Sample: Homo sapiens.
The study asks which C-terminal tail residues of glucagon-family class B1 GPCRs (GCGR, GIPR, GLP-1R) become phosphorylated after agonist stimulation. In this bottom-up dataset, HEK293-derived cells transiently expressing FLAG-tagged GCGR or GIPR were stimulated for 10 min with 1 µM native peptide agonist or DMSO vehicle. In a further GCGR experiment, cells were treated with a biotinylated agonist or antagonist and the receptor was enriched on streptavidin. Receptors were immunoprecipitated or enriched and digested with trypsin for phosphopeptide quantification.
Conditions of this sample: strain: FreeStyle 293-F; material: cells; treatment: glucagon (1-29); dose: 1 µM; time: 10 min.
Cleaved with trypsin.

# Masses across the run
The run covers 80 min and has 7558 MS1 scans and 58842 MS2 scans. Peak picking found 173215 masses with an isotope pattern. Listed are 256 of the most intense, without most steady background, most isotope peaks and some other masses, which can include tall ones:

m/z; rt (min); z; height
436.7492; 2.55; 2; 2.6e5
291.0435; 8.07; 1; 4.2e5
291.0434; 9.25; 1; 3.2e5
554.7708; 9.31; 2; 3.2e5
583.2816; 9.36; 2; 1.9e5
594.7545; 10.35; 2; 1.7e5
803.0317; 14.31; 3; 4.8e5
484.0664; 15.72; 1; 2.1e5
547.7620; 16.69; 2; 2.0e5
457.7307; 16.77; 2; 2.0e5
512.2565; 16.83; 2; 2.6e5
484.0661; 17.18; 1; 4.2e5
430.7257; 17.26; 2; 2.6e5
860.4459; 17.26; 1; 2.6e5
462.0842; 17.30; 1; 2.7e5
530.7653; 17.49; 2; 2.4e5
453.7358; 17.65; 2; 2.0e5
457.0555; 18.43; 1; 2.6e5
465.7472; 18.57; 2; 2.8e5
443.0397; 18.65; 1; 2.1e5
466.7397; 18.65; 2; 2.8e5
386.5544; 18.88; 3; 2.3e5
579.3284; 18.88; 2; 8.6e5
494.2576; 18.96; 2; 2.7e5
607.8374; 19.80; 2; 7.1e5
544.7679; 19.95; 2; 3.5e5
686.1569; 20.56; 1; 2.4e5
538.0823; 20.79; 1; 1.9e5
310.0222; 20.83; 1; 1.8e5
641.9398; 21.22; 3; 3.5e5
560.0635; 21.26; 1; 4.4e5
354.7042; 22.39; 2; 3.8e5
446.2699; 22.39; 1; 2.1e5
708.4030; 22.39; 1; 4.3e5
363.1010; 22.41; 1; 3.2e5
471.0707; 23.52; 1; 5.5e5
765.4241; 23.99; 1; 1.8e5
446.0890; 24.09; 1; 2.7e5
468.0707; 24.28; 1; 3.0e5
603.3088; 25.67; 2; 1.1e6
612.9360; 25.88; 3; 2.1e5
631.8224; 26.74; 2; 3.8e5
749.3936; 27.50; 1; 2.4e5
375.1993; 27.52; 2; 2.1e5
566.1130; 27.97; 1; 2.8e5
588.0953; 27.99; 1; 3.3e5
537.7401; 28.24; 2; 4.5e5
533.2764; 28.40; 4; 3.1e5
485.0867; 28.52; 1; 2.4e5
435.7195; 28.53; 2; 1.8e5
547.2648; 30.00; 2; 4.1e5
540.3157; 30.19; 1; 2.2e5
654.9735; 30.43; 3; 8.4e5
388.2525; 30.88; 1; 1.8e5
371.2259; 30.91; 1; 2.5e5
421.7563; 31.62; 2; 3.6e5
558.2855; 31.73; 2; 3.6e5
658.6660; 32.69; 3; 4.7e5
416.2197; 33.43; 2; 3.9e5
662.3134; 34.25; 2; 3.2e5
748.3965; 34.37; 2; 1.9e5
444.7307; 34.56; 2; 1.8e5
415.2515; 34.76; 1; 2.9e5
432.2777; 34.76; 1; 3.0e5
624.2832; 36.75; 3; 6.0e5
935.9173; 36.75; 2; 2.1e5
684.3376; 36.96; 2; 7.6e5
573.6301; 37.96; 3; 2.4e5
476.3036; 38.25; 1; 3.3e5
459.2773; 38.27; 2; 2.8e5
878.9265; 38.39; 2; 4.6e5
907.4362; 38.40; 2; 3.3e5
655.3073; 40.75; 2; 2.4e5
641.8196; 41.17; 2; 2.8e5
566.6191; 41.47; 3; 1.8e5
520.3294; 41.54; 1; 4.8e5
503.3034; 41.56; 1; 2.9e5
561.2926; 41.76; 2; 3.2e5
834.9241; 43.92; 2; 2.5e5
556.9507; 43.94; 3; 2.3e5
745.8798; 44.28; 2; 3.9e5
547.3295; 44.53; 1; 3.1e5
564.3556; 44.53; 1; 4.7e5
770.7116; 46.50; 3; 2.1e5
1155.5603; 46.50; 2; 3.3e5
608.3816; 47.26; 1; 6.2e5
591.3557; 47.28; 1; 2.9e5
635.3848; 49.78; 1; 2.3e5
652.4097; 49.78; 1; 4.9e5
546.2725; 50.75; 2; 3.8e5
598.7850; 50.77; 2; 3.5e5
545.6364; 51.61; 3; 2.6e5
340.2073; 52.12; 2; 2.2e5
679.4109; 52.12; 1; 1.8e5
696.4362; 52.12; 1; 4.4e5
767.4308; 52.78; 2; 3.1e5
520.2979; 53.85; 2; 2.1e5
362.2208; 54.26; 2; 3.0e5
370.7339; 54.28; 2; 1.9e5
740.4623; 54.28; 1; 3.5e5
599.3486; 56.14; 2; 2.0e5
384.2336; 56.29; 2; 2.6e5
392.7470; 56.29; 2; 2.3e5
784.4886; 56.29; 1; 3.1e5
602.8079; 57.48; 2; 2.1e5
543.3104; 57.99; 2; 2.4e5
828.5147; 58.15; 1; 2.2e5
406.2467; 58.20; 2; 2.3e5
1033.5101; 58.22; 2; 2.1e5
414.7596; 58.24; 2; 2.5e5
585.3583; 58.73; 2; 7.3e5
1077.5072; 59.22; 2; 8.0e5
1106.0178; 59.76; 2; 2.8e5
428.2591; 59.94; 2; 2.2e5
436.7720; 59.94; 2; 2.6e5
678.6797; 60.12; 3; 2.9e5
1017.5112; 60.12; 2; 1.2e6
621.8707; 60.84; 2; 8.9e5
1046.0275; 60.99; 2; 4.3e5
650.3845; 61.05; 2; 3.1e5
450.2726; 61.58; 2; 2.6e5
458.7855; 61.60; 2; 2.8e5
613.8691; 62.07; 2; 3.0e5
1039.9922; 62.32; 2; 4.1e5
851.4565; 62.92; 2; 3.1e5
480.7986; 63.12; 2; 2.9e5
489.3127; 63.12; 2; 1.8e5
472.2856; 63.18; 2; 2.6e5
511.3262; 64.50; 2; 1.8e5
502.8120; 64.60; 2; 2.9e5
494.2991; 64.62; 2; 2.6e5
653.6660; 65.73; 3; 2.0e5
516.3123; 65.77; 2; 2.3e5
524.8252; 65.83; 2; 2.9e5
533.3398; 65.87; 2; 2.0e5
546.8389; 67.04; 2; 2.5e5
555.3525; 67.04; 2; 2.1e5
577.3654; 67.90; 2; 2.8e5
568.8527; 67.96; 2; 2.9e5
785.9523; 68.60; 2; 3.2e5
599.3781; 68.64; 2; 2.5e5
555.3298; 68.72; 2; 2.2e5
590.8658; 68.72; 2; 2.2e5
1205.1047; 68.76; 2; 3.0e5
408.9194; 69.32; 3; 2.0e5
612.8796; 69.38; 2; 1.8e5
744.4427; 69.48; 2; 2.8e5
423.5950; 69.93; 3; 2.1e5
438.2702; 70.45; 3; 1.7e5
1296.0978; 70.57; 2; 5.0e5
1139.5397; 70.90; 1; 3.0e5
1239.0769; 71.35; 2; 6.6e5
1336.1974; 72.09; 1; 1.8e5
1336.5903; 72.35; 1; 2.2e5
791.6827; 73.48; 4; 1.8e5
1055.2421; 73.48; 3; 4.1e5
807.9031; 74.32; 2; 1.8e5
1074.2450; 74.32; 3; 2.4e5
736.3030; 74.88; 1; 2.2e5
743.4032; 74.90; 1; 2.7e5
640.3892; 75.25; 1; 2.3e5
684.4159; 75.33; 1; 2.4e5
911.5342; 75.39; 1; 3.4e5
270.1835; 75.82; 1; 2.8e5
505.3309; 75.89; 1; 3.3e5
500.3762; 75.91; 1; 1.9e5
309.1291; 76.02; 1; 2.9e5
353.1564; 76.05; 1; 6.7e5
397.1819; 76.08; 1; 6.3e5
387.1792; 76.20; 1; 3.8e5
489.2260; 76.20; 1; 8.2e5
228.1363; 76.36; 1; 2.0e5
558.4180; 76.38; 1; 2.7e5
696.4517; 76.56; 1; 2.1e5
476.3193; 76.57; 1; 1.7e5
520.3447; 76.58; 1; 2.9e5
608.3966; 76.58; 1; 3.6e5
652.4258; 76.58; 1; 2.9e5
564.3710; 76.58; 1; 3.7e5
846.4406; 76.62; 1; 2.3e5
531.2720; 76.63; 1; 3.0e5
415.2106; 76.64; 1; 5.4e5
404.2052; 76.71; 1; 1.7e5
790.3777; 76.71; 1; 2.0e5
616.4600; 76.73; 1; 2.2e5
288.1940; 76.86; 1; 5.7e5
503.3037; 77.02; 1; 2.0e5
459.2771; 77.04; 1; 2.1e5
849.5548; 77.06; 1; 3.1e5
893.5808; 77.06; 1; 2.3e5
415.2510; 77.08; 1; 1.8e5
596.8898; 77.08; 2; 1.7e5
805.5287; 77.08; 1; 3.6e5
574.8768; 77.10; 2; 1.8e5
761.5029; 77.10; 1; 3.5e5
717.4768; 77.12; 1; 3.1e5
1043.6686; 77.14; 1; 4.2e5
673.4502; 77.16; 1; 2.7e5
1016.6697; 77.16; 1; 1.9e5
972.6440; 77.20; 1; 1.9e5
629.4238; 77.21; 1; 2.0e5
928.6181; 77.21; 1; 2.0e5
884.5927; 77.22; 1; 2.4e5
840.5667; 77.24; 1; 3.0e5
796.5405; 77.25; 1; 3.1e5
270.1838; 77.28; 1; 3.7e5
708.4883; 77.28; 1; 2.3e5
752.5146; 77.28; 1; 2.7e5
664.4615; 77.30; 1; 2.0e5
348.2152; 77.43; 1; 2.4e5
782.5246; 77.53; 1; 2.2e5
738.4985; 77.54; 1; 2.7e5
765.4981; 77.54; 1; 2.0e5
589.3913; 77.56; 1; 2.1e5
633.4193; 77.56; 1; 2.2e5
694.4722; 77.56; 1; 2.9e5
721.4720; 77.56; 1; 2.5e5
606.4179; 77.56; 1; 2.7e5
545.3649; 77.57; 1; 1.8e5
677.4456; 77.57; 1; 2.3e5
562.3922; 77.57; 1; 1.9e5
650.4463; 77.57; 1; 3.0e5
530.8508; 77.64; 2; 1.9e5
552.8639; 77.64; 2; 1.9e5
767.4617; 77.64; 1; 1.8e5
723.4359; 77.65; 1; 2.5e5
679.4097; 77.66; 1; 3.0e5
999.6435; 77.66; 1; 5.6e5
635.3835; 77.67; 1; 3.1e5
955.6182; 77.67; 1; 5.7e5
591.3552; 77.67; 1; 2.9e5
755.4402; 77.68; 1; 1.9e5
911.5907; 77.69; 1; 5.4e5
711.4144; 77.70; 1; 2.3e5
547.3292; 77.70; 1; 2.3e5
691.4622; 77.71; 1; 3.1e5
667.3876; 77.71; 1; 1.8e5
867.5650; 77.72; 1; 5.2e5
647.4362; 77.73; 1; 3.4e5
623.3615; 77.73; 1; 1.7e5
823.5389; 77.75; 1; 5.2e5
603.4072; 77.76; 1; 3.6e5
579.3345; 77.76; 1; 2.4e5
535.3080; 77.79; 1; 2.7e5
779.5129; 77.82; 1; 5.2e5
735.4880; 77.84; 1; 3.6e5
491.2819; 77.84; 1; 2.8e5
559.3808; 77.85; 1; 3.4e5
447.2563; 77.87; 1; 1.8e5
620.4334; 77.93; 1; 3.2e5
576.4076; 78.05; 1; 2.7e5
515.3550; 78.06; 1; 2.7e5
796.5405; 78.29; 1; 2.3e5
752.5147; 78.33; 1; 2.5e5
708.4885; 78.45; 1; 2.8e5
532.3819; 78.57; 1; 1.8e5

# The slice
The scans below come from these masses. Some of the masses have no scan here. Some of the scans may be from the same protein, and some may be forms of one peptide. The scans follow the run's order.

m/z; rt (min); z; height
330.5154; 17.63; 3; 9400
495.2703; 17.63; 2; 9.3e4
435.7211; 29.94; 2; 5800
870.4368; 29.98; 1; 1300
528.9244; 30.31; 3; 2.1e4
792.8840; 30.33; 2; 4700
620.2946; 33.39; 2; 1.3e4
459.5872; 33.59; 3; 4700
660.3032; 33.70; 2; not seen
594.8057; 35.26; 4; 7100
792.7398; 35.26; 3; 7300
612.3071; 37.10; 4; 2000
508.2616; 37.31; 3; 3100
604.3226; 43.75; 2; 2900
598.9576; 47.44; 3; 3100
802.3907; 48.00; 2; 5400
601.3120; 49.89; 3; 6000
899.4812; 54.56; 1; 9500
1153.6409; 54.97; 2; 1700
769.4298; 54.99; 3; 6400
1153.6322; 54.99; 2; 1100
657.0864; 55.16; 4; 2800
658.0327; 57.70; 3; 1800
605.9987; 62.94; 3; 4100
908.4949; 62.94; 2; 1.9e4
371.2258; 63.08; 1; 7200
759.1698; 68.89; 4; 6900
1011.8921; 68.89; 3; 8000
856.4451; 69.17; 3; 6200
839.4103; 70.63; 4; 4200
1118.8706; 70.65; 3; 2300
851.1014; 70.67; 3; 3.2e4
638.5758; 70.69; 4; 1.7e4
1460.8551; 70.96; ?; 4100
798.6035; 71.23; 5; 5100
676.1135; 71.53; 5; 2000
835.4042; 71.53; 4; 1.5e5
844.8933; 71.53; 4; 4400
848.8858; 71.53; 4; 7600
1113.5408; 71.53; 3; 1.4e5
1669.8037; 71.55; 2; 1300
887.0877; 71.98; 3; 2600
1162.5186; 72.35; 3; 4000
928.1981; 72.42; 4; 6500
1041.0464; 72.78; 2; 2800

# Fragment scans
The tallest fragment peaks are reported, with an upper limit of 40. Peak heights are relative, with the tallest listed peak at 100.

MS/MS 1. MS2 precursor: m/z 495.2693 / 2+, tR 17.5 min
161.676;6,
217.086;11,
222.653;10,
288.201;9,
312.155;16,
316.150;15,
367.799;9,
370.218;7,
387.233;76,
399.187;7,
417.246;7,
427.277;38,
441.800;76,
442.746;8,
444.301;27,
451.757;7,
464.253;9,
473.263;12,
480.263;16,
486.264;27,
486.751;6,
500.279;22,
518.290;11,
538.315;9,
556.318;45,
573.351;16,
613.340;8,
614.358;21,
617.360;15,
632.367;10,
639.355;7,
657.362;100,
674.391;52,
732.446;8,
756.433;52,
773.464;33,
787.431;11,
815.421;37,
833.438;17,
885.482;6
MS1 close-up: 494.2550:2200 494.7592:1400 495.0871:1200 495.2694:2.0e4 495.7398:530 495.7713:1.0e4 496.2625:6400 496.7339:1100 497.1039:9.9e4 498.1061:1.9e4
Ion assignments:
y5-17 657.36
y6^2 387.23
y5 674.39
y6-17 756.43
y4-17 556.32
y3-17 427.28
b7 815.42
y6 773.46
y3 444.30
precursor-18^2 486.26
int TELR 500.28
y4 573.35
b3 316.15
b2 217.09
a7 787.43
y7-18^2 442.75
y7^2 451.76
b4-18 399.19
precursor-17^2 486.75
y7-17 885.48
Candidate: SEVTELRR
P(correct): 0.99
Lower-ranked matches: -
Source protein: Keratin, type I cytoskeletal 16 (KRT16, P08779) (or a close relative), a common contaminant

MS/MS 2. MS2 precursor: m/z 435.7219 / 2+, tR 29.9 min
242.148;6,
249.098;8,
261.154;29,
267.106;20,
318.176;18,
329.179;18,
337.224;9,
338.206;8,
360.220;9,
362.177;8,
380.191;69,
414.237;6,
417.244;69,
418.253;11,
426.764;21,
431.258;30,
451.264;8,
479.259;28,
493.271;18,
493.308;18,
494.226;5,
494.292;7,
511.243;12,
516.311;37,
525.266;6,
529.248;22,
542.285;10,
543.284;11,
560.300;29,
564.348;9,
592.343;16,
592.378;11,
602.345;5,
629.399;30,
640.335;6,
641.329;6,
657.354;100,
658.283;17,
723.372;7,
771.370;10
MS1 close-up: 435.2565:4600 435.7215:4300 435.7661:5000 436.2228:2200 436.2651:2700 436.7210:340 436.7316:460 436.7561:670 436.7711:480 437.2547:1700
Ion assignments:
b4 479.26
y4 529.25
y5 658.28
b5 592.34
y6 771.37
a5 564.35
a4 451.26
b6 723.37
Candidate: VIEHIME
P(correct): 0.90
Lower-ranked matches: -
Source protein: Protein S100-A9 (S100A9, P06702)

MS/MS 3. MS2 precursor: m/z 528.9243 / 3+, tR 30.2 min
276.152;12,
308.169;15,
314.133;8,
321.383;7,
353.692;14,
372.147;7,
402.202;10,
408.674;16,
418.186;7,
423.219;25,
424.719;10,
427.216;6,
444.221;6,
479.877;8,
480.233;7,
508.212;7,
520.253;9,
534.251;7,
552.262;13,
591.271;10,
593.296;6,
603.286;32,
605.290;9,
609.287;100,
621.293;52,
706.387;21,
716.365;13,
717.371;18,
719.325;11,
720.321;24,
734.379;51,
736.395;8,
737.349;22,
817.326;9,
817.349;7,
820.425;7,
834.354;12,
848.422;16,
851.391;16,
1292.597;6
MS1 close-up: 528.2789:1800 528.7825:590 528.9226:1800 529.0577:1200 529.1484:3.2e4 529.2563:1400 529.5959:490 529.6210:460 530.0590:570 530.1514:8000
Ion assignments:
y5 609.29
b6 621.29
b7 734.38
b6-18 603.29
y3 423.22
y6-17 720.32
y6 737.35
a7 706.39
b8 848.42
y7 851.39
b3 308.17
y4 552.26
b7-18 716.37
y2 276.15
y7-17 834.35
y6-18 719.33
b8^2 424.72
y5-18 591.27
b5 520.25
int PDT 314.13
y4-18 534.25
b9-17^2 480.23
a8 820.43
int PDTL 427.22
b12-17 1292.60
Candidate: LGHPDTLNQGEFKE
P(correct): 0.99
Lower-ranked matches: -
Source protein: Protein S100-A9 (S100A9, P06702)

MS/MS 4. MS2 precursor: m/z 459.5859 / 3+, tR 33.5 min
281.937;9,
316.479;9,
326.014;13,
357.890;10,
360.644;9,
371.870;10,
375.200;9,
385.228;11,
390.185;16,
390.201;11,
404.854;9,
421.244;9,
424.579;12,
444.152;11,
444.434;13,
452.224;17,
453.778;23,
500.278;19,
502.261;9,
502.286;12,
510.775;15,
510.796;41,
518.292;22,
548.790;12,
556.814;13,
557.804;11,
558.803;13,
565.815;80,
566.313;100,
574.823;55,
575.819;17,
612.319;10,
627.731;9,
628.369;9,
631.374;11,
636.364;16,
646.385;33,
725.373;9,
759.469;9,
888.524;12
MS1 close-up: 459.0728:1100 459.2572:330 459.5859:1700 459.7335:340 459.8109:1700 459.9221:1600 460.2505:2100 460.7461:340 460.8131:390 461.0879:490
Ion assignments:
y9-17^2 566.31
y9-18^2 565.82
y9^2 574.82
y8^2 510.80
y5 646.39
y7^2 453.78
y4 518.29
y4-18 500.28
b9^2 558.80
y8-17^2 502.29
y7-18 888.52
y3 390.20
y10^2 631.37
y5-18 628.37
int NFL 375.20
y6 759.47
y10^3 421.24
Candidate: DLQNFLKKENK
P(correct): 0.99
Lower-ranked matches: -
Source protein: Protein S100-A9 (S100A9, P06702)

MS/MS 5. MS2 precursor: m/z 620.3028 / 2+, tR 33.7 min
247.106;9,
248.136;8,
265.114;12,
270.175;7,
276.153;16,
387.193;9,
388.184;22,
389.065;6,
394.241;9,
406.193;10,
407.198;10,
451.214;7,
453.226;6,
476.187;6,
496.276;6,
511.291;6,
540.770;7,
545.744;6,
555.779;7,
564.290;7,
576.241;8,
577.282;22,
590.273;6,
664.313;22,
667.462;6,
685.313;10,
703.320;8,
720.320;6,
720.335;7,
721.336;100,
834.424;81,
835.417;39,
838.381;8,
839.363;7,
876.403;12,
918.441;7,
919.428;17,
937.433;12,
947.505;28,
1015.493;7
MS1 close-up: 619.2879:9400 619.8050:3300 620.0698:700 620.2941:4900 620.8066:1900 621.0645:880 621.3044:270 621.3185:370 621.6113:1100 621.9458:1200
Ion assignments:
y7 721.34
y8 834.42
b8 835.42
y9 947.51
b3-18 388.18
y5 577.28
y6 664.31
y2 276.15
a2 265.11
b3 406.19
y3-18 387.19
y7-18 703.32
y10^2 555.78
Candidate: EYLLGSTAEEK
P(correct): 0.99
Lower-ranked matches: -
Source protein: Eukaryotic translation elongation factor 1 epsilon-1 (EEF1E1, O43324)

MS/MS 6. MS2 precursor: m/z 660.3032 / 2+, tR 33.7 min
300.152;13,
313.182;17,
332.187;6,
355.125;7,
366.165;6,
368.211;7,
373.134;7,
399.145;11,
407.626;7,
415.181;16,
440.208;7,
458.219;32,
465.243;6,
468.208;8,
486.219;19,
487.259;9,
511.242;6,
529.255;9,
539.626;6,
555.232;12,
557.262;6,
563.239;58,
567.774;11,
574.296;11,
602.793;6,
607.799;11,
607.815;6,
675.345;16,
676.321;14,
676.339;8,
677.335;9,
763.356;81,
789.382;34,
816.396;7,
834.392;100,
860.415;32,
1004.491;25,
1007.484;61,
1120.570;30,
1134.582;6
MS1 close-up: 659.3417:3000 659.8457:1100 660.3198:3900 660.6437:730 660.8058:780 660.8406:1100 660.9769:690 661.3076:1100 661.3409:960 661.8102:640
Ion assignments:
y8 834.39
y7 763.36
y5 563.24
y10 1004.49
b5 486.22
int DEGL 415.18
y6 676.32
int EGL 300.15
b5-18 468.21
b4 373.13
b4-18 355.13
Candidate: ADEGLASLSEDGR
P(correct): 0.99
Lower-ranked matches: -
Source protein: Gamma-secretase subunit APH-1A (APH1A, Q96BI3)
Another precursor seems to contribute: AQIFANTVDNAR/2 at m/z 660.34, with y5 574.30, y7 789.38, y8 860.42, y9 1007.48, y10 1120.57

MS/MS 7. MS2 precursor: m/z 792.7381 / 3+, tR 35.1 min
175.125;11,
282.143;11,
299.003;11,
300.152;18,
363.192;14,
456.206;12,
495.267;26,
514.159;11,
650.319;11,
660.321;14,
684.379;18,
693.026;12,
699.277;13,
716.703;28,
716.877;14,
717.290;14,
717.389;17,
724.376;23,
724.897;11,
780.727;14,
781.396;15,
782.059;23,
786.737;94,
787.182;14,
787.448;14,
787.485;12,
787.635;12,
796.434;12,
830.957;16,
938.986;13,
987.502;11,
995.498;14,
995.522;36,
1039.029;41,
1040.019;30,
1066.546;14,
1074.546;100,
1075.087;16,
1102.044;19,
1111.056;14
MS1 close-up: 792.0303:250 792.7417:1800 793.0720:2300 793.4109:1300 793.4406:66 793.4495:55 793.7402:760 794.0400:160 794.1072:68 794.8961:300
Ion assignments:
y19^2 1074.55
precursor-18^3 786.74
y18^2 1039.03
y17^2 995.52
y19^3 716.70
y8^2 495.27
y12^2 724.38
b3 300.15
b7 717.29
b7-18 699.28
b3-18 282.14
Candidate: EVASNSELVQSSRSEVTELRR
P(correct): 0.90
Lower-ranked matches: -
Source protein: Keratin, type I cytoskeletal 16 (KRT16, P08779) (or a close relative), a common contaminant

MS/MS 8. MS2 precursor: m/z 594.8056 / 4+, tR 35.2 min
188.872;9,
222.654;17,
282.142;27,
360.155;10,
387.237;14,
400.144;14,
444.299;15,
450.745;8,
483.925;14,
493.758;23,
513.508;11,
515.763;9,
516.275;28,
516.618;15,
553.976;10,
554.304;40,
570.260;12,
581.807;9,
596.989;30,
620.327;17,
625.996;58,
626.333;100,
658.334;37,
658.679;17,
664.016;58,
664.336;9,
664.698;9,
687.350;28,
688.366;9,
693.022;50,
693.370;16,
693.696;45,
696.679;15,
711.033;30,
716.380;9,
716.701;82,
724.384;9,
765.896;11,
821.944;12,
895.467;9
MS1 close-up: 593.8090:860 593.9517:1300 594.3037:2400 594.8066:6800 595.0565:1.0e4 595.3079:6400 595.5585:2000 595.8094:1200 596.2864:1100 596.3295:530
Ion assignments:
y16^3 13C 626.33
y19^3 716.70
y17^3 664.02
y16^3 626.00
y18^3 693.02
y15^3 596.99
y13^3 516.28
b3-18 282.14
y3^2 222.65
y3 444.30
y6^2 387.24
b6-18 570.26
y14-17^2 821.94
y14^3 553.98
y12^2 724.38
Candidate: EVASNSELVQSSRSEVTELRR
P(correct): 0.99
Lower-ranked matches: -
Source protein: Keratin, type I cytoskeletal 16 (KRT16, P08779) (or a close relative), a common contaminant

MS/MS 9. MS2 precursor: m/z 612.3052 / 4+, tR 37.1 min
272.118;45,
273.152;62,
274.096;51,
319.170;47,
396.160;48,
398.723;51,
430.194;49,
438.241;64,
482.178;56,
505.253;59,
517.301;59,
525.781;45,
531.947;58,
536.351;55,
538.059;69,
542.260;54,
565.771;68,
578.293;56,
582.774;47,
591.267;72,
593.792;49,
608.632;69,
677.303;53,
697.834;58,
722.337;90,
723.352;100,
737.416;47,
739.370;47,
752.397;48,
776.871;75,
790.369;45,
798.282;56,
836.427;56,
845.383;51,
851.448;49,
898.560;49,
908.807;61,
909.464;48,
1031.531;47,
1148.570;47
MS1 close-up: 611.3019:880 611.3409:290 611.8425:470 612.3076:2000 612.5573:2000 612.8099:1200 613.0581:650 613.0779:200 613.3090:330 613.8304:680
Ion assignments:
y6 722.34
y5-17 591.27
y10-18^2 565.77
b5 677.30
b7-18 845.38
y10 1148.57
Candidate: TFHQYSVKLGHPDTLNQGEFK
P(correct): 0.50
Lower-ranked matches: -
Source protein: Protein S100-A9 (S100A9, P06702), if the peptide is right

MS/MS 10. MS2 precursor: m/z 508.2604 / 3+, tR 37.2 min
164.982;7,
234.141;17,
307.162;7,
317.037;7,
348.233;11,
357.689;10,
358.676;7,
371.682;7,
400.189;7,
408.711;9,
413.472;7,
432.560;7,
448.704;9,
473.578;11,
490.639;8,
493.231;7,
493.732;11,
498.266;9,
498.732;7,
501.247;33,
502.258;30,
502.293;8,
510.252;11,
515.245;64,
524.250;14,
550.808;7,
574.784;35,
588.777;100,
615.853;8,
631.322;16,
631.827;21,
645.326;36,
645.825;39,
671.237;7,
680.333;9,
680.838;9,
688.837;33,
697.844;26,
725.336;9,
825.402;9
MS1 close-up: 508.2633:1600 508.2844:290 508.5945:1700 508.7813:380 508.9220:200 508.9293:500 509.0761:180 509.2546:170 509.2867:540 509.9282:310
Ion assignments:
b9^2 588.78
b8^2 515.25
b10^2 13C 645.83
b10^2 645.33
b11^2 688.84
precursor-18^3 502.26
y2 234.14
b11-17^2 13C 680.84
b7-18 825.40
b11-17^2 680.33
b6-17 725.34
b5^2 307.16
b6^2 371.68
Candidate: NRRDAETWFLSK
P(correct): 0.99
Lower-ranked matches: -
Source protein: Keratin, type I cytoskeletal 16 (KRT16, P08779) (or a close relative), a common contaminant

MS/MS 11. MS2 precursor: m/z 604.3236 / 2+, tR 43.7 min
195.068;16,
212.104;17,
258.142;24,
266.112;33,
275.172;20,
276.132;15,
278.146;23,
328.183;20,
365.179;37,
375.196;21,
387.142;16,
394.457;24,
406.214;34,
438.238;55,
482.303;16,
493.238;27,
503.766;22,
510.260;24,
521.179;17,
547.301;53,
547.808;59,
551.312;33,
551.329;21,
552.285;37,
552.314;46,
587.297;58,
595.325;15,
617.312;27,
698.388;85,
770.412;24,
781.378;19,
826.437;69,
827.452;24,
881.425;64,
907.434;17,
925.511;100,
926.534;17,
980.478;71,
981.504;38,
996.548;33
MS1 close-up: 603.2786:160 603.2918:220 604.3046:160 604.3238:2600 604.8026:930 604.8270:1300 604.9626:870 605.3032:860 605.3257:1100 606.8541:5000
Ion assignments:
y7 925.51
y5 698.39
y6 826.44
y9^2 13C 547.81
y3 438.24
y9^2 547.30
b4-17 365.18
b3-17 266.11
y8 996.55
y4 551.31
b5-17 493.24
y2-17 258.14
b5 510.26
b7 770.41
y2 275.17
b2 212.10
int QF 276.13
precursor-18^2 595.33
Candidate: NPAVQFLYQK
P(correct): 0.99
Lower-ranked matches: -
Source protein: E3 ubiquitin-protein ligase listerin (LTN1, O94822)

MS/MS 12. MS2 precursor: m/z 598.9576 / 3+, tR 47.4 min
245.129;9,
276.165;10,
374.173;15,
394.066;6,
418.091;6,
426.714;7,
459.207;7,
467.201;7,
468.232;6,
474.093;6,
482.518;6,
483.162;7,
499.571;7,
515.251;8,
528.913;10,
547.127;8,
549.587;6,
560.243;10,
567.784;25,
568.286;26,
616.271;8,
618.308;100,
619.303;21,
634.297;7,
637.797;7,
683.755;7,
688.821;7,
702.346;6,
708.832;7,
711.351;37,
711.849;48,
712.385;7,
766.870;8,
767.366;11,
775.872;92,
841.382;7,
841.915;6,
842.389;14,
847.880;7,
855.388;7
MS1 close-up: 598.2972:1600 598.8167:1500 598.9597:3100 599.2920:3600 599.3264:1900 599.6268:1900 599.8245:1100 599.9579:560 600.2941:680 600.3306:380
Ion assignments:
y10^2 618.31
y12^2 775.87
y11^2 13C 711.85
y11^2 711.35
y9^2 13C 568.29
y9^2 567.78
b3 374.17
y12-17^2 767.37
b4 560.24
y2 276.17
b2 245.13
y12-18^2 766.87
y13^2 841.38
y7-17^2 459.21
y11-18^2 702.35
Candidate: LMEWTSLQNMRETR
P(correct): 0.90
Lower-ranked matches: -
Source protein: Serpin B3 (SERPINB3, P29508)

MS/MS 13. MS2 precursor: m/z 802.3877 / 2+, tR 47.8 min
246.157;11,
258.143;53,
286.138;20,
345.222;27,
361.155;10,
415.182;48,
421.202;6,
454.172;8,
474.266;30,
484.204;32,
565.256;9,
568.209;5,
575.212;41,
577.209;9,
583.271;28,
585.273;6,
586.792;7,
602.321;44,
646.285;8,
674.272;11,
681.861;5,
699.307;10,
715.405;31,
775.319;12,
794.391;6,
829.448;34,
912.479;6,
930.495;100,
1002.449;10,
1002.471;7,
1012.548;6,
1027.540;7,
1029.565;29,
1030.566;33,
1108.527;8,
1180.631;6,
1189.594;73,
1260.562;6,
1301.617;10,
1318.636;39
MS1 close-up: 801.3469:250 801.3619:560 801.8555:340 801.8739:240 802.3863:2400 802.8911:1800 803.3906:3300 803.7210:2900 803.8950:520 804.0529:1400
Ion assignments:
y8 930.50
y10 1189.59
a2 258.14
b3 415.18
y5 602.32
b4 575.21
y11 1318.64
y7 829.45
y9 13C 1030.57
y6 715.41
y4 474.27
y9 1029.57
y3 345.22
b2 286.14
b6 775.32
b5 674.27
y2 246.16
b8 1002.45
y11-17 1301.62
a5 646.29
y10-17^2 586.79
y9-17 1012.55
y8-18 912.48
Candidate: (cam)-DLEC(cam)VTNLQEVAR
P(correct): 0.75
Lower-ranked matches: -
Source protein: Lysosomal protective protein (CTSA, P10619), if the peptide is right

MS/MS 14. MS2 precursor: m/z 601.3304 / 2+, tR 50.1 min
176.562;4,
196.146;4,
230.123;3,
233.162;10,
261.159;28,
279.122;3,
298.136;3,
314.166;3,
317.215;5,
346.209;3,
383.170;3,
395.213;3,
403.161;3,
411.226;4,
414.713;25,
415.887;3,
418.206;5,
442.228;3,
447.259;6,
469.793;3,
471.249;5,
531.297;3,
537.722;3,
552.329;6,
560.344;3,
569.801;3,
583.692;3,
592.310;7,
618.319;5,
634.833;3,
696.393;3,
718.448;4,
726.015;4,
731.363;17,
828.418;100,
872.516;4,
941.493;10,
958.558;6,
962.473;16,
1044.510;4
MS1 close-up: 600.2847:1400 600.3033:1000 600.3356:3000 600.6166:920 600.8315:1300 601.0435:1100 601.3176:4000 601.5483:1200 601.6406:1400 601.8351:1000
Ion assignments:
y7 828.42
b2 261.16
y7^2 414.71
y6 731.36
y8 941.49
a2 233.16
y3 418.21
y8^2 471.25
int IPEA 411.23
y4 531.30
int EAIQ 442.23
int PEA 298.14
Candidate: LFIPEAIQDR
P(correct): 0.99
Lower-ranked matches: -
Source protein: FIGNL1-interacting regulator of recombination and mitosis (FIRRM, Q9NSG2)

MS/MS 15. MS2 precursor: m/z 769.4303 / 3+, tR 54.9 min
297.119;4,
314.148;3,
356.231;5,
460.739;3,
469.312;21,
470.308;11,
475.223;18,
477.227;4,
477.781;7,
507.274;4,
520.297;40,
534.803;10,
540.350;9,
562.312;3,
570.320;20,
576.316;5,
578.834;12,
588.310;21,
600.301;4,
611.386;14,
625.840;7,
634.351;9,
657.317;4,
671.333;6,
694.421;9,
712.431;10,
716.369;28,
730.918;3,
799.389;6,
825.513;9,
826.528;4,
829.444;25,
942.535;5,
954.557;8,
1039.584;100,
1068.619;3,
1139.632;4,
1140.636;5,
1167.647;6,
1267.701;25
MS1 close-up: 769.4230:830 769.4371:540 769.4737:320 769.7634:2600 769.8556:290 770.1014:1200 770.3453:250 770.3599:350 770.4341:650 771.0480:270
Ion assignments:
y9 1039.58
y9^2 520.30
y6 716.37
y7 829.44
b12 1267.70
y5 588.31
b4 469.31
b11^2 570.32
y4 475.22
b6 611.39
b7 712.43
b10^2 534.80
b5 540.35
b8 825.51
b12^2 634.35
b7-18 694.42
b9 954.56
b12-17^2 625.84
b9^2 477.78
y10 1167.65
b3 356.23
y8 942.54
b11 13C 1140.64
b11 1139.63
b14-17^2 730.92
b10 1068.62
Candidate: NKIIAATIENAQPILQIDNAR
P(correct): 0.99
Lower-ranked matches: -
Source protein: Keratin, type I cytoskeletal 16 (KRT16, P08779) (or a close relative), a common contaminant

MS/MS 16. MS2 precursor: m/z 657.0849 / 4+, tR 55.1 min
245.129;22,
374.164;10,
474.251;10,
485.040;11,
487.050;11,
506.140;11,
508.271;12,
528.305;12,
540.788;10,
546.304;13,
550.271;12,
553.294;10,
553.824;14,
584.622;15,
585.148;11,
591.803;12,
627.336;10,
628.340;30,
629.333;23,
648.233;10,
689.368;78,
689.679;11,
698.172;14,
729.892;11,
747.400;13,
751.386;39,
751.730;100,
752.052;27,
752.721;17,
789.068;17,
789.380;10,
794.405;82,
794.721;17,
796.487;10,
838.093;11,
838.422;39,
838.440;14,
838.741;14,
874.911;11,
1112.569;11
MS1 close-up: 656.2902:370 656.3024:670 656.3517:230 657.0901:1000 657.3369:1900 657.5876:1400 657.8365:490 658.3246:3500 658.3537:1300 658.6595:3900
Ion assignments:
y19^3 794.41
y17^3 689.37
y18^3 751.39
b2 245.13
y9^2 553.82
y13^3 546.30
y12^3 508.27
y20^3 838.09
Candidate: LMEWTSLQNMRETRVDLHLPR
P(correct): 0.85
Lower-ranked matches: -
Source protein: Serpin B3 (SERPINB3, P29508)

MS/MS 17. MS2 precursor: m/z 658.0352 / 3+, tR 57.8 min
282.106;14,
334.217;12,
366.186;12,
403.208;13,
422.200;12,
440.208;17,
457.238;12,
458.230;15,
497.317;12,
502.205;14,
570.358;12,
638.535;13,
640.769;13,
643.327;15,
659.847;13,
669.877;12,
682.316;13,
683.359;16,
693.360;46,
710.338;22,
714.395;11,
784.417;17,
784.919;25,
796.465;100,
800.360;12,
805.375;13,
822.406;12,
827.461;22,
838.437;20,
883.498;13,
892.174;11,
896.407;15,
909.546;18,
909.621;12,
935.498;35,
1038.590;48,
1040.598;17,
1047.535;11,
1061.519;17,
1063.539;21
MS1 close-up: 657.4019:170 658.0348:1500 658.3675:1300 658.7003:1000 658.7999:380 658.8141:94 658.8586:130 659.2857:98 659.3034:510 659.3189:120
Ion assignments:
b7 796.47
b9 1038.59
y6 693.36
y9 1063.54
b8 909.55
b4 497.32
b6^2 334.22
int LQSQ 457.24
Candidate: RVLQGLEIELQSQLSMK
P(correct): 0.90
Lower-ranked matches: -
Source protein: Keratin, type I cytoskeletal 16 (KRT16, P08779) (or a close relative), a common contaminant

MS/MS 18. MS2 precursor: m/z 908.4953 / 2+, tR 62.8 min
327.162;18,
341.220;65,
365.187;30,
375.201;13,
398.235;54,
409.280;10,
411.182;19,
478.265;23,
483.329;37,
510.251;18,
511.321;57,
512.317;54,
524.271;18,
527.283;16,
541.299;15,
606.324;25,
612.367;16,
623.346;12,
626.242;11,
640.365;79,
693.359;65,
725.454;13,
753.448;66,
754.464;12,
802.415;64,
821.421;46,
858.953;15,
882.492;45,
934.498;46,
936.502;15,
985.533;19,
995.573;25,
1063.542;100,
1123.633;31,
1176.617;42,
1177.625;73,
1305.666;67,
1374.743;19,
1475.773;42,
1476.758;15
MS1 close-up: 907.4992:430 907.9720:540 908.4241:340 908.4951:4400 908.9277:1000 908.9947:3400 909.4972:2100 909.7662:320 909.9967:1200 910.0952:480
Against scan 17, this peptide measures about 156.11 Da lighter. Recurring here: that scan's y6 and y9. Moved by the same mass: that scan's b7 to 640.37 (b6 here), b8 to 753.45 (b7 here), b9 to 882.49 (b8 here).
Ion assignments:
y9 1063.54
b6 640.37
y11 1305.67
b7 753.45
b3 341.22
y6 693.36
y14^2 802.42
b5 511.32
b4 398.24
y7 821.42
y8 934.50
b8 882.49
y10 1176.62
y13 1475.77
a5 483.33
b10 1123.63
y3 365.19
y5 606.32
b9 995.57
y4 478.27
a6 612.37
y15^2 858.95
a7 725.45
b6-17 623.35
Candidate: VLQGLEIELQSQLSMK
P(correct): 0.99
Lower-ranked matches: -
Source protein: Keratin, type I cytoskeletal 16 (KRT16, P08779) (or a close relative), a common contaminant

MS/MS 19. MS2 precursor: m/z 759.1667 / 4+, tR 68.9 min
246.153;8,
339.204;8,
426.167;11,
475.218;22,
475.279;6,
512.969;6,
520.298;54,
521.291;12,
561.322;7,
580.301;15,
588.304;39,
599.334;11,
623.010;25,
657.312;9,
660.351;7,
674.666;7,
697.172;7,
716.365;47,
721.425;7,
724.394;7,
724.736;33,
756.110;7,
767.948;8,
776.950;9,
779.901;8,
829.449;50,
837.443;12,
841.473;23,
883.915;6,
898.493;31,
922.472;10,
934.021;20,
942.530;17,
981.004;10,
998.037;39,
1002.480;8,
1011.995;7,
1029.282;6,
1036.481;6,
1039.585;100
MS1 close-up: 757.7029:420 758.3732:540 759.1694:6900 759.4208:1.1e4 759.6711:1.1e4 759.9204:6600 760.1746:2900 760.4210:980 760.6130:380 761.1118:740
Relative to scan 15, the neutral mass is about 727.37 Da heavier. Recurring here: scan 15's y4, y5, y6, y7, y8, y9 and y9^2. Moved by the same mass, divided by the ion's charge: scan 15's b9^2 to 841.47 (b15^2 here), b10^2 to 898.49 (b16^2 here), b11^2 to 934.02 (b17^2 here), b12^2 to 998.04 (b18^2 here).
Ion assignments:
y9 1039.59
y9^2 520.30
y7 829.45
y6 716.37
b18^2 998.04
y5 588.30
b16^2 898.49
b17^3 623.01
b15^2 841.47
y4 475.22
b17^2 934.02
y8 942.53
b16^3 599.33
b14^2 776.95
b14-18^2 767.95
y2 246.15
b15^3 561.32
Candidate: TIEDLRNKIIAATIENAQPILQIDNAR
P(correct): 0.90
Lower-ranked matches: -
Source protein: Keratin, type I cytoskeletal 16 (KRT16, P08779) (or a close relative), a common contaminant

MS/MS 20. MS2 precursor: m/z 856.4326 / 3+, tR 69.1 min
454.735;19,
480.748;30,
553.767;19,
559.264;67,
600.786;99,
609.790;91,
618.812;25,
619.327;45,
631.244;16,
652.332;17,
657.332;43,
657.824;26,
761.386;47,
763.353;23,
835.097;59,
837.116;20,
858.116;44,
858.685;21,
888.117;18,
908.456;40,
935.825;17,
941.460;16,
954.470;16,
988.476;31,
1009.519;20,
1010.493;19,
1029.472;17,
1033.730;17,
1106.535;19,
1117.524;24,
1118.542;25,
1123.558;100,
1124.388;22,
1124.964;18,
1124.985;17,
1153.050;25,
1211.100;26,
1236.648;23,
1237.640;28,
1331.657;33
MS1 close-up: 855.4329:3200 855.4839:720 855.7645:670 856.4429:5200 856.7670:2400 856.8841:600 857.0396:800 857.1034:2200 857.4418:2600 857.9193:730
Ion assignments:
y9 1123.56
b10-18^2 600.79
b10^2 609.79
b9^2 559.26
precursor-64^3 835.10
y6 761.39
b11-18^2 657.33
y7 908.46
b11 1331.66
b8 988.48
b11-17^2 657.82
b20^2 1211.10
b19-17^2 1153.05
y10^2 618.81
b9 1117.52
y10 1236.65
y8 1009.52
y9-17^2 553.77
y7^2 454.74
y9-17 1106.54
Candidate: M(ox)SQLERNIETIINTFHQYSVK
P(correct): 0.90
Lower-ranked matches: -
Source protein: Protein S100-A9 (S100A9, P06702)

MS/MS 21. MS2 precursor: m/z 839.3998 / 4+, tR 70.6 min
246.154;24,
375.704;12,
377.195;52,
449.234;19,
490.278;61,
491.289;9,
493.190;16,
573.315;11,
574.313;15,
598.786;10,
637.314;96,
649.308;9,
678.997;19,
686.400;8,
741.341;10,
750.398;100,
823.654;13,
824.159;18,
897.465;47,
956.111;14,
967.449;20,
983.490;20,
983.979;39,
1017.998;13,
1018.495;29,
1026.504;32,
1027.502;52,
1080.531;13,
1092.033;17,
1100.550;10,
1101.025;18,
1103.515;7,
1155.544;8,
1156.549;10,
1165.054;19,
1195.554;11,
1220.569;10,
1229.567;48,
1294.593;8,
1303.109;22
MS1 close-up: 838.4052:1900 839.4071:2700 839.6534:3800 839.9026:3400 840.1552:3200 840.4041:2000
Ion assignments:
y6 750.40
y5 637.31
y4 490.28
y3 377.20
b21^2 1229.57
y7 897.47
y8 1026.50
b18-17^2 1018.50
y2 246.15
b22^2 1303.11
b17^2 983.49
b8 967.45
y7^2 449.23
b20^2 1165.05
int SFEE 493.19
b9 1080.53
b18-18^2 1018.00
y6^2 375.70
y5-64 573.32
b10 1195.55
b13^2 741.34
b20-17^2 1156.55
b21-18^2 1220.57
y6-64 686.40
b22-17^2 1294.59
y9 1155.54
Candidate: VIEHIMEDLDTNADKQLSFEEFIM(ox)LMAR
P(correct): 0.90
Lower-ranked matches: -
Source protein: Protein S100-A9 (S100A9, P06702)

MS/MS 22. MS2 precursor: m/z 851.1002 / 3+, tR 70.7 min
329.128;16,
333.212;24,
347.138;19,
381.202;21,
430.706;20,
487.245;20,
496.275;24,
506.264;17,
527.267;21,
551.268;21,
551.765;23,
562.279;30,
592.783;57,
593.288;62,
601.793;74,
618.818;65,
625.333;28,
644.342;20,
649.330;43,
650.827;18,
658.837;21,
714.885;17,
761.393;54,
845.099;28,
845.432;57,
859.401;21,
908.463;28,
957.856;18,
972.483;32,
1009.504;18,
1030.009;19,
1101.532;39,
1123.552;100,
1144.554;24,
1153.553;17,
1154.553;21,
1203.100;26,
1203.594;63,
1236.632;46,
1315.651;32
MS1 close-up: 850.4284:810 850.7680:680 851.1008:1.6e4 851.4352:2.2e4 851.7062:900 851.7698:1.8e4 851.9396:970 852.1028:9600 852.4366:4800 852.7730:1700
Relative to scan 20, the neutral mass is about 16.00 Da lighter. The peaks in common include that scan's y6, y7, y8, y9, y10 and y10^2. Moved by the same mass, divided by the ion's charge: scan 20's b8 to 972.48, b9 to 1101.53, b9^2 to 551.27, b10^2 to 601.79, b11 to 1315.65.
Ion assignments:
y9 1123.55
b10^2 601.79
y10^2 618.82
b20^2 13C 1203.59
b10-17^2 593.29
b10-18^2 592.78
precursor-17^3 845.43
y6 761.39
y10 1236.63
b11-18^2 649.33
b9 1101.53
b8 972.48
b11 1315.65
y9^2 562.28
precursor-18^3 845.10
y7 908.46
b20^2 1203.10
b19-18^2 1144.55
y3 333.21
y4 496.28
b9^2 13C 551.77
b9^2 551.27
b7 859.40
y6^2 381.20
b3 347.14
y8 1009.50
b19^2 1153.55
b12^2 714.89
b3-18 329.13
Candidate: MSQLERNIETIINTFHQYSVK
P(correct): 0.99
Lower-ranked matches: -
Source protein: Protein S100-A9 (S100A9, P06702)

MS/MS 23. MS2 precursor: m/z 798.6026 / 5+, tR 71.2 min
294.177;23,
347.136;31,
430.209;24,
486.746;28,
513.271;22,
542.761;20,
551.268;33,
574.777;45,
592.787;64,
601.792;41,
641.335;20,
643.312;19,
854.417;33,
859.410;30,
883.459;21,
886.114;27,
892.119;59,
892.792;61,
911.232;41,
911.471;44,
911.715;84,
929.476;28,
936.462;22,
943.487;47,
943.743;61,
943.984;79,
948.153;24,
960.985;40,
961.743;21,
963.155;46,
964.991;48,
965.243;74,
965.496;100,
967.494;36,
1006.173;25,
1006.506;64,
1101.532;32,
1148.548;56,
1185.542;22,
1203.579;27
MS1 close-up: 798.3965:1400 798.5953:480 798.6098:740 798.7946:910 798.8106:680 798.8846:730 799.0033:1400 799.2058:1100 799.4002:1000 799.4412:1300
Compared with scan 22, this peptide measures about 1437.70 Da heavier. Recurring here: scan 22's b3, b7, b9, b9^2 and b10^2.
Ion assignments:
b16^2 13C 965.50
b10-18^2 592.79
y26^3 1006.51
y23^3 892.12
y10 1148.55
b16^2 964.99
y10^2 574.78
b10^2 601.79
y22^3 854.42
b9^2 551.27
b9 1101.53
b3 347.14
b7 859.41
b8^2 486.75
b20^2 1203.58
b7^2 430.21
y2 294.18
b10-17 1185.54
y8 936.46
b9-17^2 542.76
y11^2 643.31
Candidate: MSQLERNIETIIN(deam)TFHQYSVKLGHPDTLNQGEFK
P(correct): 0.50
Lower-ranked matches: MSQLERNIETIINTFHQYSVKLGHPDTLNQGEFK picked at isotope +1 (confidence 0.20); MSQLERNIETIINTFHQ(deam)YSVKLGHPDTLNQGEFK (confidence 0.10)
Source protein: Protein S100-A9 (S100A9, P06702), if the peptide is right

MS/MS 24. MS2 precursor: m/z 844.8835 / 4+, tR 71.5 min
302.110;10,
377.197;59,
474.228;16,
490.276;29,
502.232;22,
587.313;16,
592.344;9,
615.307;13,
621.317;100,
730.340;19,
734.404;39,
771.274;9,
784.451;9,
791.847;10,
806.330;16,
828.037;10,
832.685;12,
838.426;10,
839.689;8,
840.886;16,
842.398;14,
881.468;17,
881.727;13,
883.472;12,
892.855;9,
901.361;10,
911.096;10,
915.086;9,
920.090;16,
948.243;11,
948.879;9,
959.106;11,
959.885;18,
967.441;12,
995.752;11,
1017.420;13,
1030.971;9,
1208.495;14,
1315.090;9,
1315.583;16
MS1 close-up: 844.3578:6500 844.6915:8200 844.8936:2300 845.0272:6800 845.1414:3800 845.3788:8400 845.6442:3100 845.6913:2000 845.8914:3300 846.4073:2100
Ion assignments:
y5 621.32
y3 377.20
y6 734.40
y4 490.28
y7 881.47
y21^3 842.40
b22^3 881.73
b8 967.44
b5 592.34
Candidate: VIEHIMEDLDTNADKQLSFEEFIMLMAR + a calcium ion in place of two protons (+37.947 Da) (site open)
P(correct): 0.40
Lower-ranked matches: -
Source protein: Protein S100-A9 (S100A9, P06702), if the peptide is right

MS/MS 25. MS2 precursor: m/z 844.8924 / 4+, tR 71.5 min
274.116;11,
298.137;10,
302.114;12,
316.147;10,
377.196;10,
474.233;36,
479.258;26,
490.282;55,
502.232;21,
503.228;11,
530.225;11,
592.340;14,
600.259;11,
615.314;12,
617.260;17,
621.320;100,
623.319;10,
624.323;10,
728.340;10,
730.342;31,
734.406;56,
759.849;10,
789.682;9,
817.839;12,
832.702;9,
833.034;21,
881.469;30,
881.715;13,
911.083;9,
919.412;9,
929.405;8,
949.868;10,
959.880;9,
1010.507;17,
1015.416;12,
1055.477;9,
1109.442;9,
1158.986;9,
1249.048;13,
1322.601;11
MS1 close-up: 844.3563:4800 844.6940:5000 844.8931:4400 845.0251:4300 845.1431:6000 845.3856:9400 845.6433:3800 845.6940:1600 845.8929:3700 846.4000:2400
Ion assignments:
y5 621.32
y6 734.41
y4 490.28
y7 881.47
b4 479.26
b21^3 13C 833.03
b10^2 617.26
y8 1010.51
b5 592.34
b22^3 881.72
b14^2 817.84
y3 377.20
b23^3 919.41
y26^3 1055.48
b20^3 789.68
b21^3 832.70
Candidate: VIEHIMEDLDTNADKQLSFEEFIMLMAR, carrying a calcium ion in place of two protons (+37.947 Da) at an undetermined site
P(correct): 0.40
Lower-ranked matches: -
Source protein: Protein S100-A9 (S100A9, P06702), if the peptide is right

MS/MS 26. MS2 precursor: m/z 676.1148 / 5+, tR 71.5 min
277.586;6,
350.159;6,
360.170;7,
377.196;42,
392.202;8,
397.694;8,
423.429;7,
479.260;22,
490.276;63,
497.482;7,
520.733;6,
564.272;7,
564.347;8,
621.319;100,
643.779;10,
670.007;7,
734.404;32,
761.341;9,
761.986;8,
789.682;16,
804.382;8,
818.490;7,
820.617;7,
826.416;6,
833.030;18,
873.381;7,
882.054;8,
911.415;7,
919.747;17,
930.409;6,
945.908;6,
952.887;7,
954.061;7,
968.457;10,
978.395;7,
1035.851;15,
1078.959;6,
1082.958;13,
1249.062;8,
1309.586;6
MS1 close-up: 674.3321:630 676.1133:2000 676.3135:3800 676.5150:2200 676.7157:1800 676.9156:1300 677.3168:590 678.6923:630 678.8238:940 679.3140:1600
Ion assignments: none made
Candidate: unassigned

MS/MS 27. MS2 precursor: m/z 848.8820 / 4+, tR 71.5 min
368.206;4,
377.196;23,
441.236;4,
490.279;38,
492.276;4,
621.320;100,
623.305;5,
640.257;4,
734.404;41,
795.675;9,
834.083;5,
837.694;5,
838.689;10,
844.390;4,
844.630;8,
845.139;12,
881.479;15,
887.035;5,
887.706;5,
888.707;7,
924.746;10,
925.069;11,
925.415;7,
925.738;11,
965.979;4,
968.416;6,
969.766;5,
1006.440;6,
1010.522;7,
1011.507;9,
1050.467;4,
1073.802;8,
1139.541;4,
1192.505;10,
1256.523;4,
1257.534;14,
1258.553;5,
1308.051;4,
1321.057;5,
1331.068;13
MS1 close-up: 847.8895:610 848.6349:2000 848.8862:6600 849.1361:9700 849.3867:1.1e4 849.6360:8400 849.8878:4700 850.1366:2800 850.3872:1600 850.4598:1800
Ion assignments:
y5 621.32
y6 734.40
y4 490.28
y3 377.20
y7 881.48
b23^3 924.75
precursor-17^4 844.63
y8 1010.52
b24^3 968.42
b22-18^2 1321.06
y7^2 441.24
y9 1139.54
precursor-18^4 844.39
b21^2 1256.52
Candidate: VIEHIM(ox)EDLDTNADKQLSFEEFIMLMAR with a calcium ion in place of two protons (+37.947 Da) (unlocalised)
P(correct): 0.40
Lower-ranked matches: -
Source protein: Protein S100-A9 (S100A9, P06702), if the peptide is right

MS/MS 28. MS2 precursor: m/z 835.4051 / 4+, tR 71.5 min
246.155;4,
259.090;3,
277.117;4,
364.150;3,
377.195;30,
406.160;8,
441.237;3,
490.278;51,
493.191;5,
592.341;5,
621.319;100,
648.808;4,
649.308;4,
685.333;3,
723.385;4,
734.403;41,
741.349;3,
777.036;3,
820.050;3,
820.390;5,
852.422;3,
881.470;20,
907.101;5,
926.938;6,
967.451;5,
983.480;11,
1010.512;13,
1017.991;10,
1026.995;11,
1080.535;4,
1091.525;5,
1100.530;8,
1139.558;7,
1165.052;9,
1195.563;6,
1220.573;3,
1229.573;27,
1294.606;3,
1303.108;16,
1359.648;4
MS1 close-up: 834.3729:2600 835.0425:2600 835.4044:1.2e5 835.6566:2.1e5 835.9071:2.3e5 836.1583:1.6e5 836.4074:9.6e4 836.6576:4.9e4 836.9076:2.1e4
Relative to scan 21, the neutral mass is about 15.98 Da lighter. The peaks in common include that scan's b13^2, b17^2, b20^2, b21^2, b22^2, y2, y3 and y4. Shifted by that mass, divided by the ion's charge: scan 21's y6 to 734.40, y7 to 881.47, y7^2 to 441.24, y8 to 1010.51, y9 to 1139.56.
Ion assignments:
y5 621.32
y4 490.28
y6 734.40
y3 377.20
b21^2 1229.57
y7 881.47
b22^2 1303.11
y8 1010.51
b18^2 1027.00
b17^2 983.48
b18-18^2 1017.99
b20^2 1165.05
b19^2 1100.53
int FEE 406.16
y9 1139.56
b16^2 926.94
b10 1195.56
b8 967.45
b19-18^2 1091.53
b21^3 13C 820.39
b5 592.34
int SFEE 493.19
b9 1080.54
b23^2 1359.65
y2 246.16
int FE 277.12
b11^2 13C 649.31
b11^2 648.81
b6 723.39
b20^3 777.04
b21^3 820.05
b13^2 741.35
b21-18^2 1220.57
int SFE 364.15
b7 852.42
int EE 259.09
y7^2 441.24
Candidate: VIEHIMEDLDTNADKQLSFEEFIMLMAR
P(correct): 0.99
Lower-ranked matches: -
Source protein: Protein S100-A9 (S100A9, P06702)

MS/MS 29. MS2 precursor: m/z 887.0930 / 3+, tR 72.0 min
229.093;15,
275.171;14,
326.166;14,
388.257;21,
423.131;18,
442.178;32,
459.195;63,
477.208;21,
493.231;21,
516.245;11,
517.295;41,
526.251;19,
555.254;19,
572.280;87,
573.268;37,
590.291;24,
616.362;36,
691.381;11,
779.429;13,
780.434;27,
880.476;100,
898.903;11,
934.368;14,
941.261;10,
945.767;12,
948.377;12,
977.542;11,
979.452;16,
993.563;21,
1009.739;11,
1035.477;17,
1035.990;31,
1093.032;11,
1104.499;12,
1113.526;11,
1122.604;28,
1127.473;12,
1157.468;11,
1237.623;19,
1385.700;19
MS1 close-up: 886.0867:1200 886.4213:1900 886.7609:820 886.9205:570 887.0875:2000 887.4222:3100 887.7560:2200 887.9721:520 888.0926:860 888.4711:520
Ion assignments:
y7 880.48
b5-18 572.28
b4-18 459.20
y4 517.30
b5-17 573.27
y5 616.36
y9 1122.60
b5 590.29
int TYVE 493.23
y8 993.56
y3 388.26
b4 477.21
y10 1237.62
int PEVAE 526.25
int C(cam)FD 423.13
y17^2 1035.48
b2 229.09
y2 275.17
y6 779.43
Candidate: (cam)-GNFTLPEVAEC(cam)FDEITYVELQK
P(correct): 0.70
Lower-ranked matches: -
Source protein: Heterogeneous nuclear ribonucleoprotein U (HNRNPU, Q00839), if the peptide is right

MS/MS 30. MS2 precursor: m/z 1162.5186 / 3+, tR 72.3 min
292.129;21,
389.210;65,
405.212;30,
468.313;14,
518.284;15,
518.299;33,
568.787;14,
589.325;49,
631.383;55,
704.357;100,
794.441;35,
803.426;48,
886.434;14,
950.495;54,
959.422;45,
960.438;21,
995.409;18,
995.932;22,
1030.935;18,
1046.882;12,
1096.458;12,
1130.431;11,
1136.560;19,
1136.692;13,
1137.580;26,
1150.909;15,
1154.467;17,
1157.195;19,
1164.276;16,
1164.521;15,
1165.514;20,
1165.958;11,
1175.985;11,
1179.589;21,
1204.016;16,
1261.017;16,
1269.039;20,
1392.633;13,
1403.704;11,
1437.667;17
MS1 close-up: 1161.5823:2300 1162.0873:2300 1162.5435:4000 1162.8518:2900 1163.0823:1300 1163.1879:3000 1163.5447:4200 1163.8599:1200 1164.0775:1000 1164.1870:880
Ion assignments:
y6 704.36
y3 389.21
b5 631.38
y8 950.50
y5 589.33
y7 803.43
b6 794.44
b4 518.30
b3 405.21
b10 1179.59
b2 292.13
y9 1136.56
y17^2 1030.94
y16^2 995.41
y12 1437.67
y21^2 1261.02
y9^2 568.79
int QILL 468.31
y18^2 1096.46
Candidate: YQILLYNGDVDMAC(cam)NFMGDEWFVDSLNQK
P(correct): 0.99
Lower-ranked matches: -
Source protein: Lysosomal protective protein (CTSA, P10619)

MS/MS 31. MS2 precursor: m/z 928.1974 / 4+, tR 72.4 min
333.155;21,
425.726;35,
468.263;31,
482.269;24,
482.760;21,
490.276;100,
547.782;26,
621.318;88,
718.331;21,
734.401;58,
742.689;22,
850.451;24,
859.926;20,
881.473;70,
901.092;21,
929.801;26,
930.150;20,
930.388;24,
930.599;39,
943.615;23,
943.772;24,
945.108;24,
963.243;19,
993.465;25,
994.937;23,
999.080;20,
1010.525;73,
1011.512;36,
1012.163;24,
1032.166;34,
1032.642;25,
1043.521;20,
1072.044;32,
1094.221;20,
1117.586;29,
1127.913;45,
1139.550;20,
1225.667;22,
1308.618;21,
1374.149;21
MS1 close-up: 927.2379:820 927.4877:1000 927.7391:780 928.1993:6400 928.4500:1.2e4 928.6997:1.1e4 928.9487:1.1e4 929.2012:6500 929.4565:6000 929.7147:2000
Relative to scan 28, this peptide measures about 371.17 Da heavier. The peaks in common include that scan's y4, y5, y6, y7, y8 and y9. Moved by the same mass, divided by the ion's charge: scan 28's b21^3 to 943.77 (b24^3 here).
Ion assignments:
y4 490.28
y5 621.32
y8 1010.53
y7 881.47
y6 734.40
b7^2 425.73
b9^2 547.78
b24^3 943.77
b7 850.45
b8^2 482.27
y23^2 1374.15
y22^2 1308.62
y9 1139.55
Candidate: NEKVIEHIMEDLDTNADKQLSFEEFIMLMAR
P(correct): 0.90
Lower-ranked matches: -
Source protein: Protein S100-A9 (S100A9, P06702)

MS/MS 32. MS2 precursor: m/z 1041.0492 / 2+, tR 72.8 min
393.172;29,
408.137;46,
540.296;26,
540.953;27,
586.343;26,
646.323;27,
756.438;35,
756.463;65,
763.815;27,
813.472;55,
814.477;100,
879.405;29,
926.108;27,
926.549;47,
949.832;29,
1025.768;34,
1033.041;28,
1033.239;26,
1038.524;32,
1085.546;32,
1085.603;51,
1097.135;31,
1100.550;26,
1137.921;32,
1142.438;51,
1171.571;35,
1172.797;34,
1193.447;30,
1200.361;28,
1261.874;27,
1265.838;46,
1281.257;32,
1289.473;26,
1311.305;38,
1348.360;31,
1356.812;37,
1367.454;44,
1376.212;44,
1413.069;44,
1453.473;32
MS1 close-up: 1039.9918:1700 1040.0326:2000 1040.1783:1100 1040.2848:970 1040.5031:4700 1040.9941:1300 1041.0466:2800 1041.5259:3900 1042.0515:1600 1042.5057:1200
Ion assignments:
y8 756.46
y9 813.47
y10 926.55
Candidate: ISFDEYWTLIGGITGPIAK
P(correct): 0.60
Lower-ranked matches: -
Source protein: Protein S100-A16 (S100A16, Q96FQ6), if the peptide is right

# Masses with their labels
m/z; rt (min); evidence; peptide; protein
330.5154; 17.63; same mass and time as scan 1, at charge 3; SEVTELRR; KRT16 (or a close relative), a contaminant
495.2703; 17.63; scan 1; SEVTELRR; KRT16 (or a close relative), a contaminant
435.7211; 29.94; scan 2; VIEHIME; S100A9
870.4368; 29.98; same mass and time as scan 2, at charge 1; VIEHIME; S100A9
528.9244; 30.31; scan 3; LGHPDTLNQGEFKE; S100A9
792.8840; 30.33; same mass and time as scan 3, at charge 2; LGHPDTLNQGEFKE; S100A9
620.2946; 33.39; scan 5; EYLLGSTAEEK; EEF1E1
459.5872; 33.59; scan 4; DLQNFLKKENK; S100A9
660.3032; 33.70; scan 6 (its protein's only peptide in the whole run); ADEGLASLSEDGR; APH1A (rests on one peptide)
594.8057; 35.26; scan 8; EVASNSELVQSSRSEVTELRR; KRT16 (or a close relative), a contaminant
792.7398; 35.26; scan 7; EVASNSELVQSSRSEVTELRR; KRT16 (or a close relative), a contaminant
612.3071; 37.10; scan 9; TFHQYSVKLGHPDTLNQGEFK (only a guess); S100A9, if the peptide is right
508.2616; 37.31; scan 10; NRRDAETWFLSK; KRT16 (or a close relative), a contaminant
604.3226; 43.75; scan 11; NPAVQFLYQK; LTN1
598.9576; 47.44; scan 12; LMEWTSLQNMRETR; SERPINB3
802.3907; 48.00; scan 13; (cam)-DLEC(cam)VTNLQEVAR (uncertain); CTSA, if the peptide is right
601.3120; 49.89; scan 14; LFIPEAIQDR; FIRRM
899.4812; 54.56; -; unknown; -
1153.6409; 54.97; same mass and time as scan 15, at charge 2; NKIIAATIENAQPILQIDNAR; KRT16 (or a close relative), a contaminant
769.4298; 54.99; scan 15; NKIIAATIENAQPILQIDNAR; KRT16 (or a close relative), a contaminant
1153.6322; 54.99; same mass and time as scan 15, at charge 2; NKIIAATIENAQPILQIDNAR; KRT16 (or a close relative), a contaminant
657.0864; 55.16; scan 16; LMEWTSLQNMRETRVDLHLPR; SERPINB3
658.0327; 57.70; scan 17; RVLQGLEIELQSQLSMK; KRT16 (or a close relative), a contaminant
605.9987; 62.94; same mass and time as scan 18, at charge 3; VLQGLEIELQSQLSMK; KRT16 (or a close relative), a contaminant
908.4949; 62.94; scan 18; VLQGLEIELQSQLSMK; KRT16 (or a close relative), a contaminant
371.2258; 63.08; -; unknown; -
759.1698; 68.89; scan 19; TIEDLRNKIIAATIENAQPILQIDNAR; KRT16 (or a close relative), a contaminant
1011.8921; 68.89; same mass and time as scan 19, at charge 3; TIEDLRNKIIAATIENAQPILQIDNAR; KRT16 (or a close relative), a contaminant
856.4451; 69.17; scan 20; M(ox)SQLERNIETIINTFHQYSVK; S100A9
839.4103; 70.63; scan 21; VIEHIMEDLDTNADKQLSFEEFIM(ox)LMAR; S100A9
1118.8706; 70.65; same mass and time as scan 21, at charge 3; VIEHIMEDLDTNADKQLSFEEFIM(ox)LMAR; S100A9
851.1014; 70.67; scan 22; MSQLERNIETIINTFHQYSVK; S100A9
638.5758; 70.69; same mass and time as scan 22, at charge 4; MSQLERNIETIINTFHQYSVK; S100A9
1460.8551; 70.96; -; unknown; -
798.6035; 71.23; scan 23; MSQLERNIETIIN(deam)TFHQYSVKLGHPDTLNQGEFK (uncertain); S100A9, if the peptide is right
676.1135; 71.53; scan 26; unknown; -
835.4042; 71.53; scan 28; VIEHIMEDLDTNADKQLSFEEFIMLMAR; S100A9
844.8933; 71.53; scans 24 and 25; VIEHIMEDLDTNADKQLSFEEFIMLMAR, carrying a calcium ion in place of two protons (+37.947 Da) at an undetermined site (only a guess); S100A9, if the peptide is right
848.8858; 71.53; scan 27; VIEHIM(ox)EDLDTNADKQLSFEEFIMLMAR plus a calcium ion in place of two protons (+37.947 Da), site not determined (only a guess); S100A9, if the peptide is right
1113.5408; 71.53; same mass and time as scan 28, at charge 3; VIEHIMEDLDTNADKQLSFEEFIMLMAR; S100A9
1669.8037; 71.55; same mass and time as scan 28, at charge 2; VIEHIMEDLDTNADKQLSFEEFIMLMAR; S100A9
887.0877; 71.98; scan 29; (cam)-GNFTLPEVAEC(cam)FDEITYVELQK (uncertain); HNRNPU, if the peptide is right
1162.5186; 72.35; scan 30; YQILLYNGDVDMAC(cam)NFMGDEWFVDSLNQK; CTSA
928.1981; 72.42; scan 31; NEKVIEHIMEDLDTNADKQLSFEEFIMLMAR; S100A9
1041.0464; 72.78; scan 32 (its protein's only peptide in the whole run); ISFDEYWTLIGGITGPIAK (uncertain); S100A16, if the peptide is right (rests on one peptide)

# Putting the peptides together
- Scans 1, 7, 8, 10, 15, 17, 18 and 19: 7 peptides of Keratin, type I cytoskeletal 16 (KRT16, P08779), a common contaminant. These scans cover residues 170-196, 300-311 and 318-354 of its 473 residues.
- Scans 2, 3, 4, 20, 21, 22, 28 and 31: 6 peptides of Protein S100-A9 (S100A9, P06702). These scans cover residues 5-39 and 44-85 of its 114 residues. Scans 9, 23, 24, 25 and 27 may belong here too.
- Scans 12 and 16: 2 peptides of Serpin B3 (SERPINB3, P29508). These scans cover residues 266-286 of its 390 residues.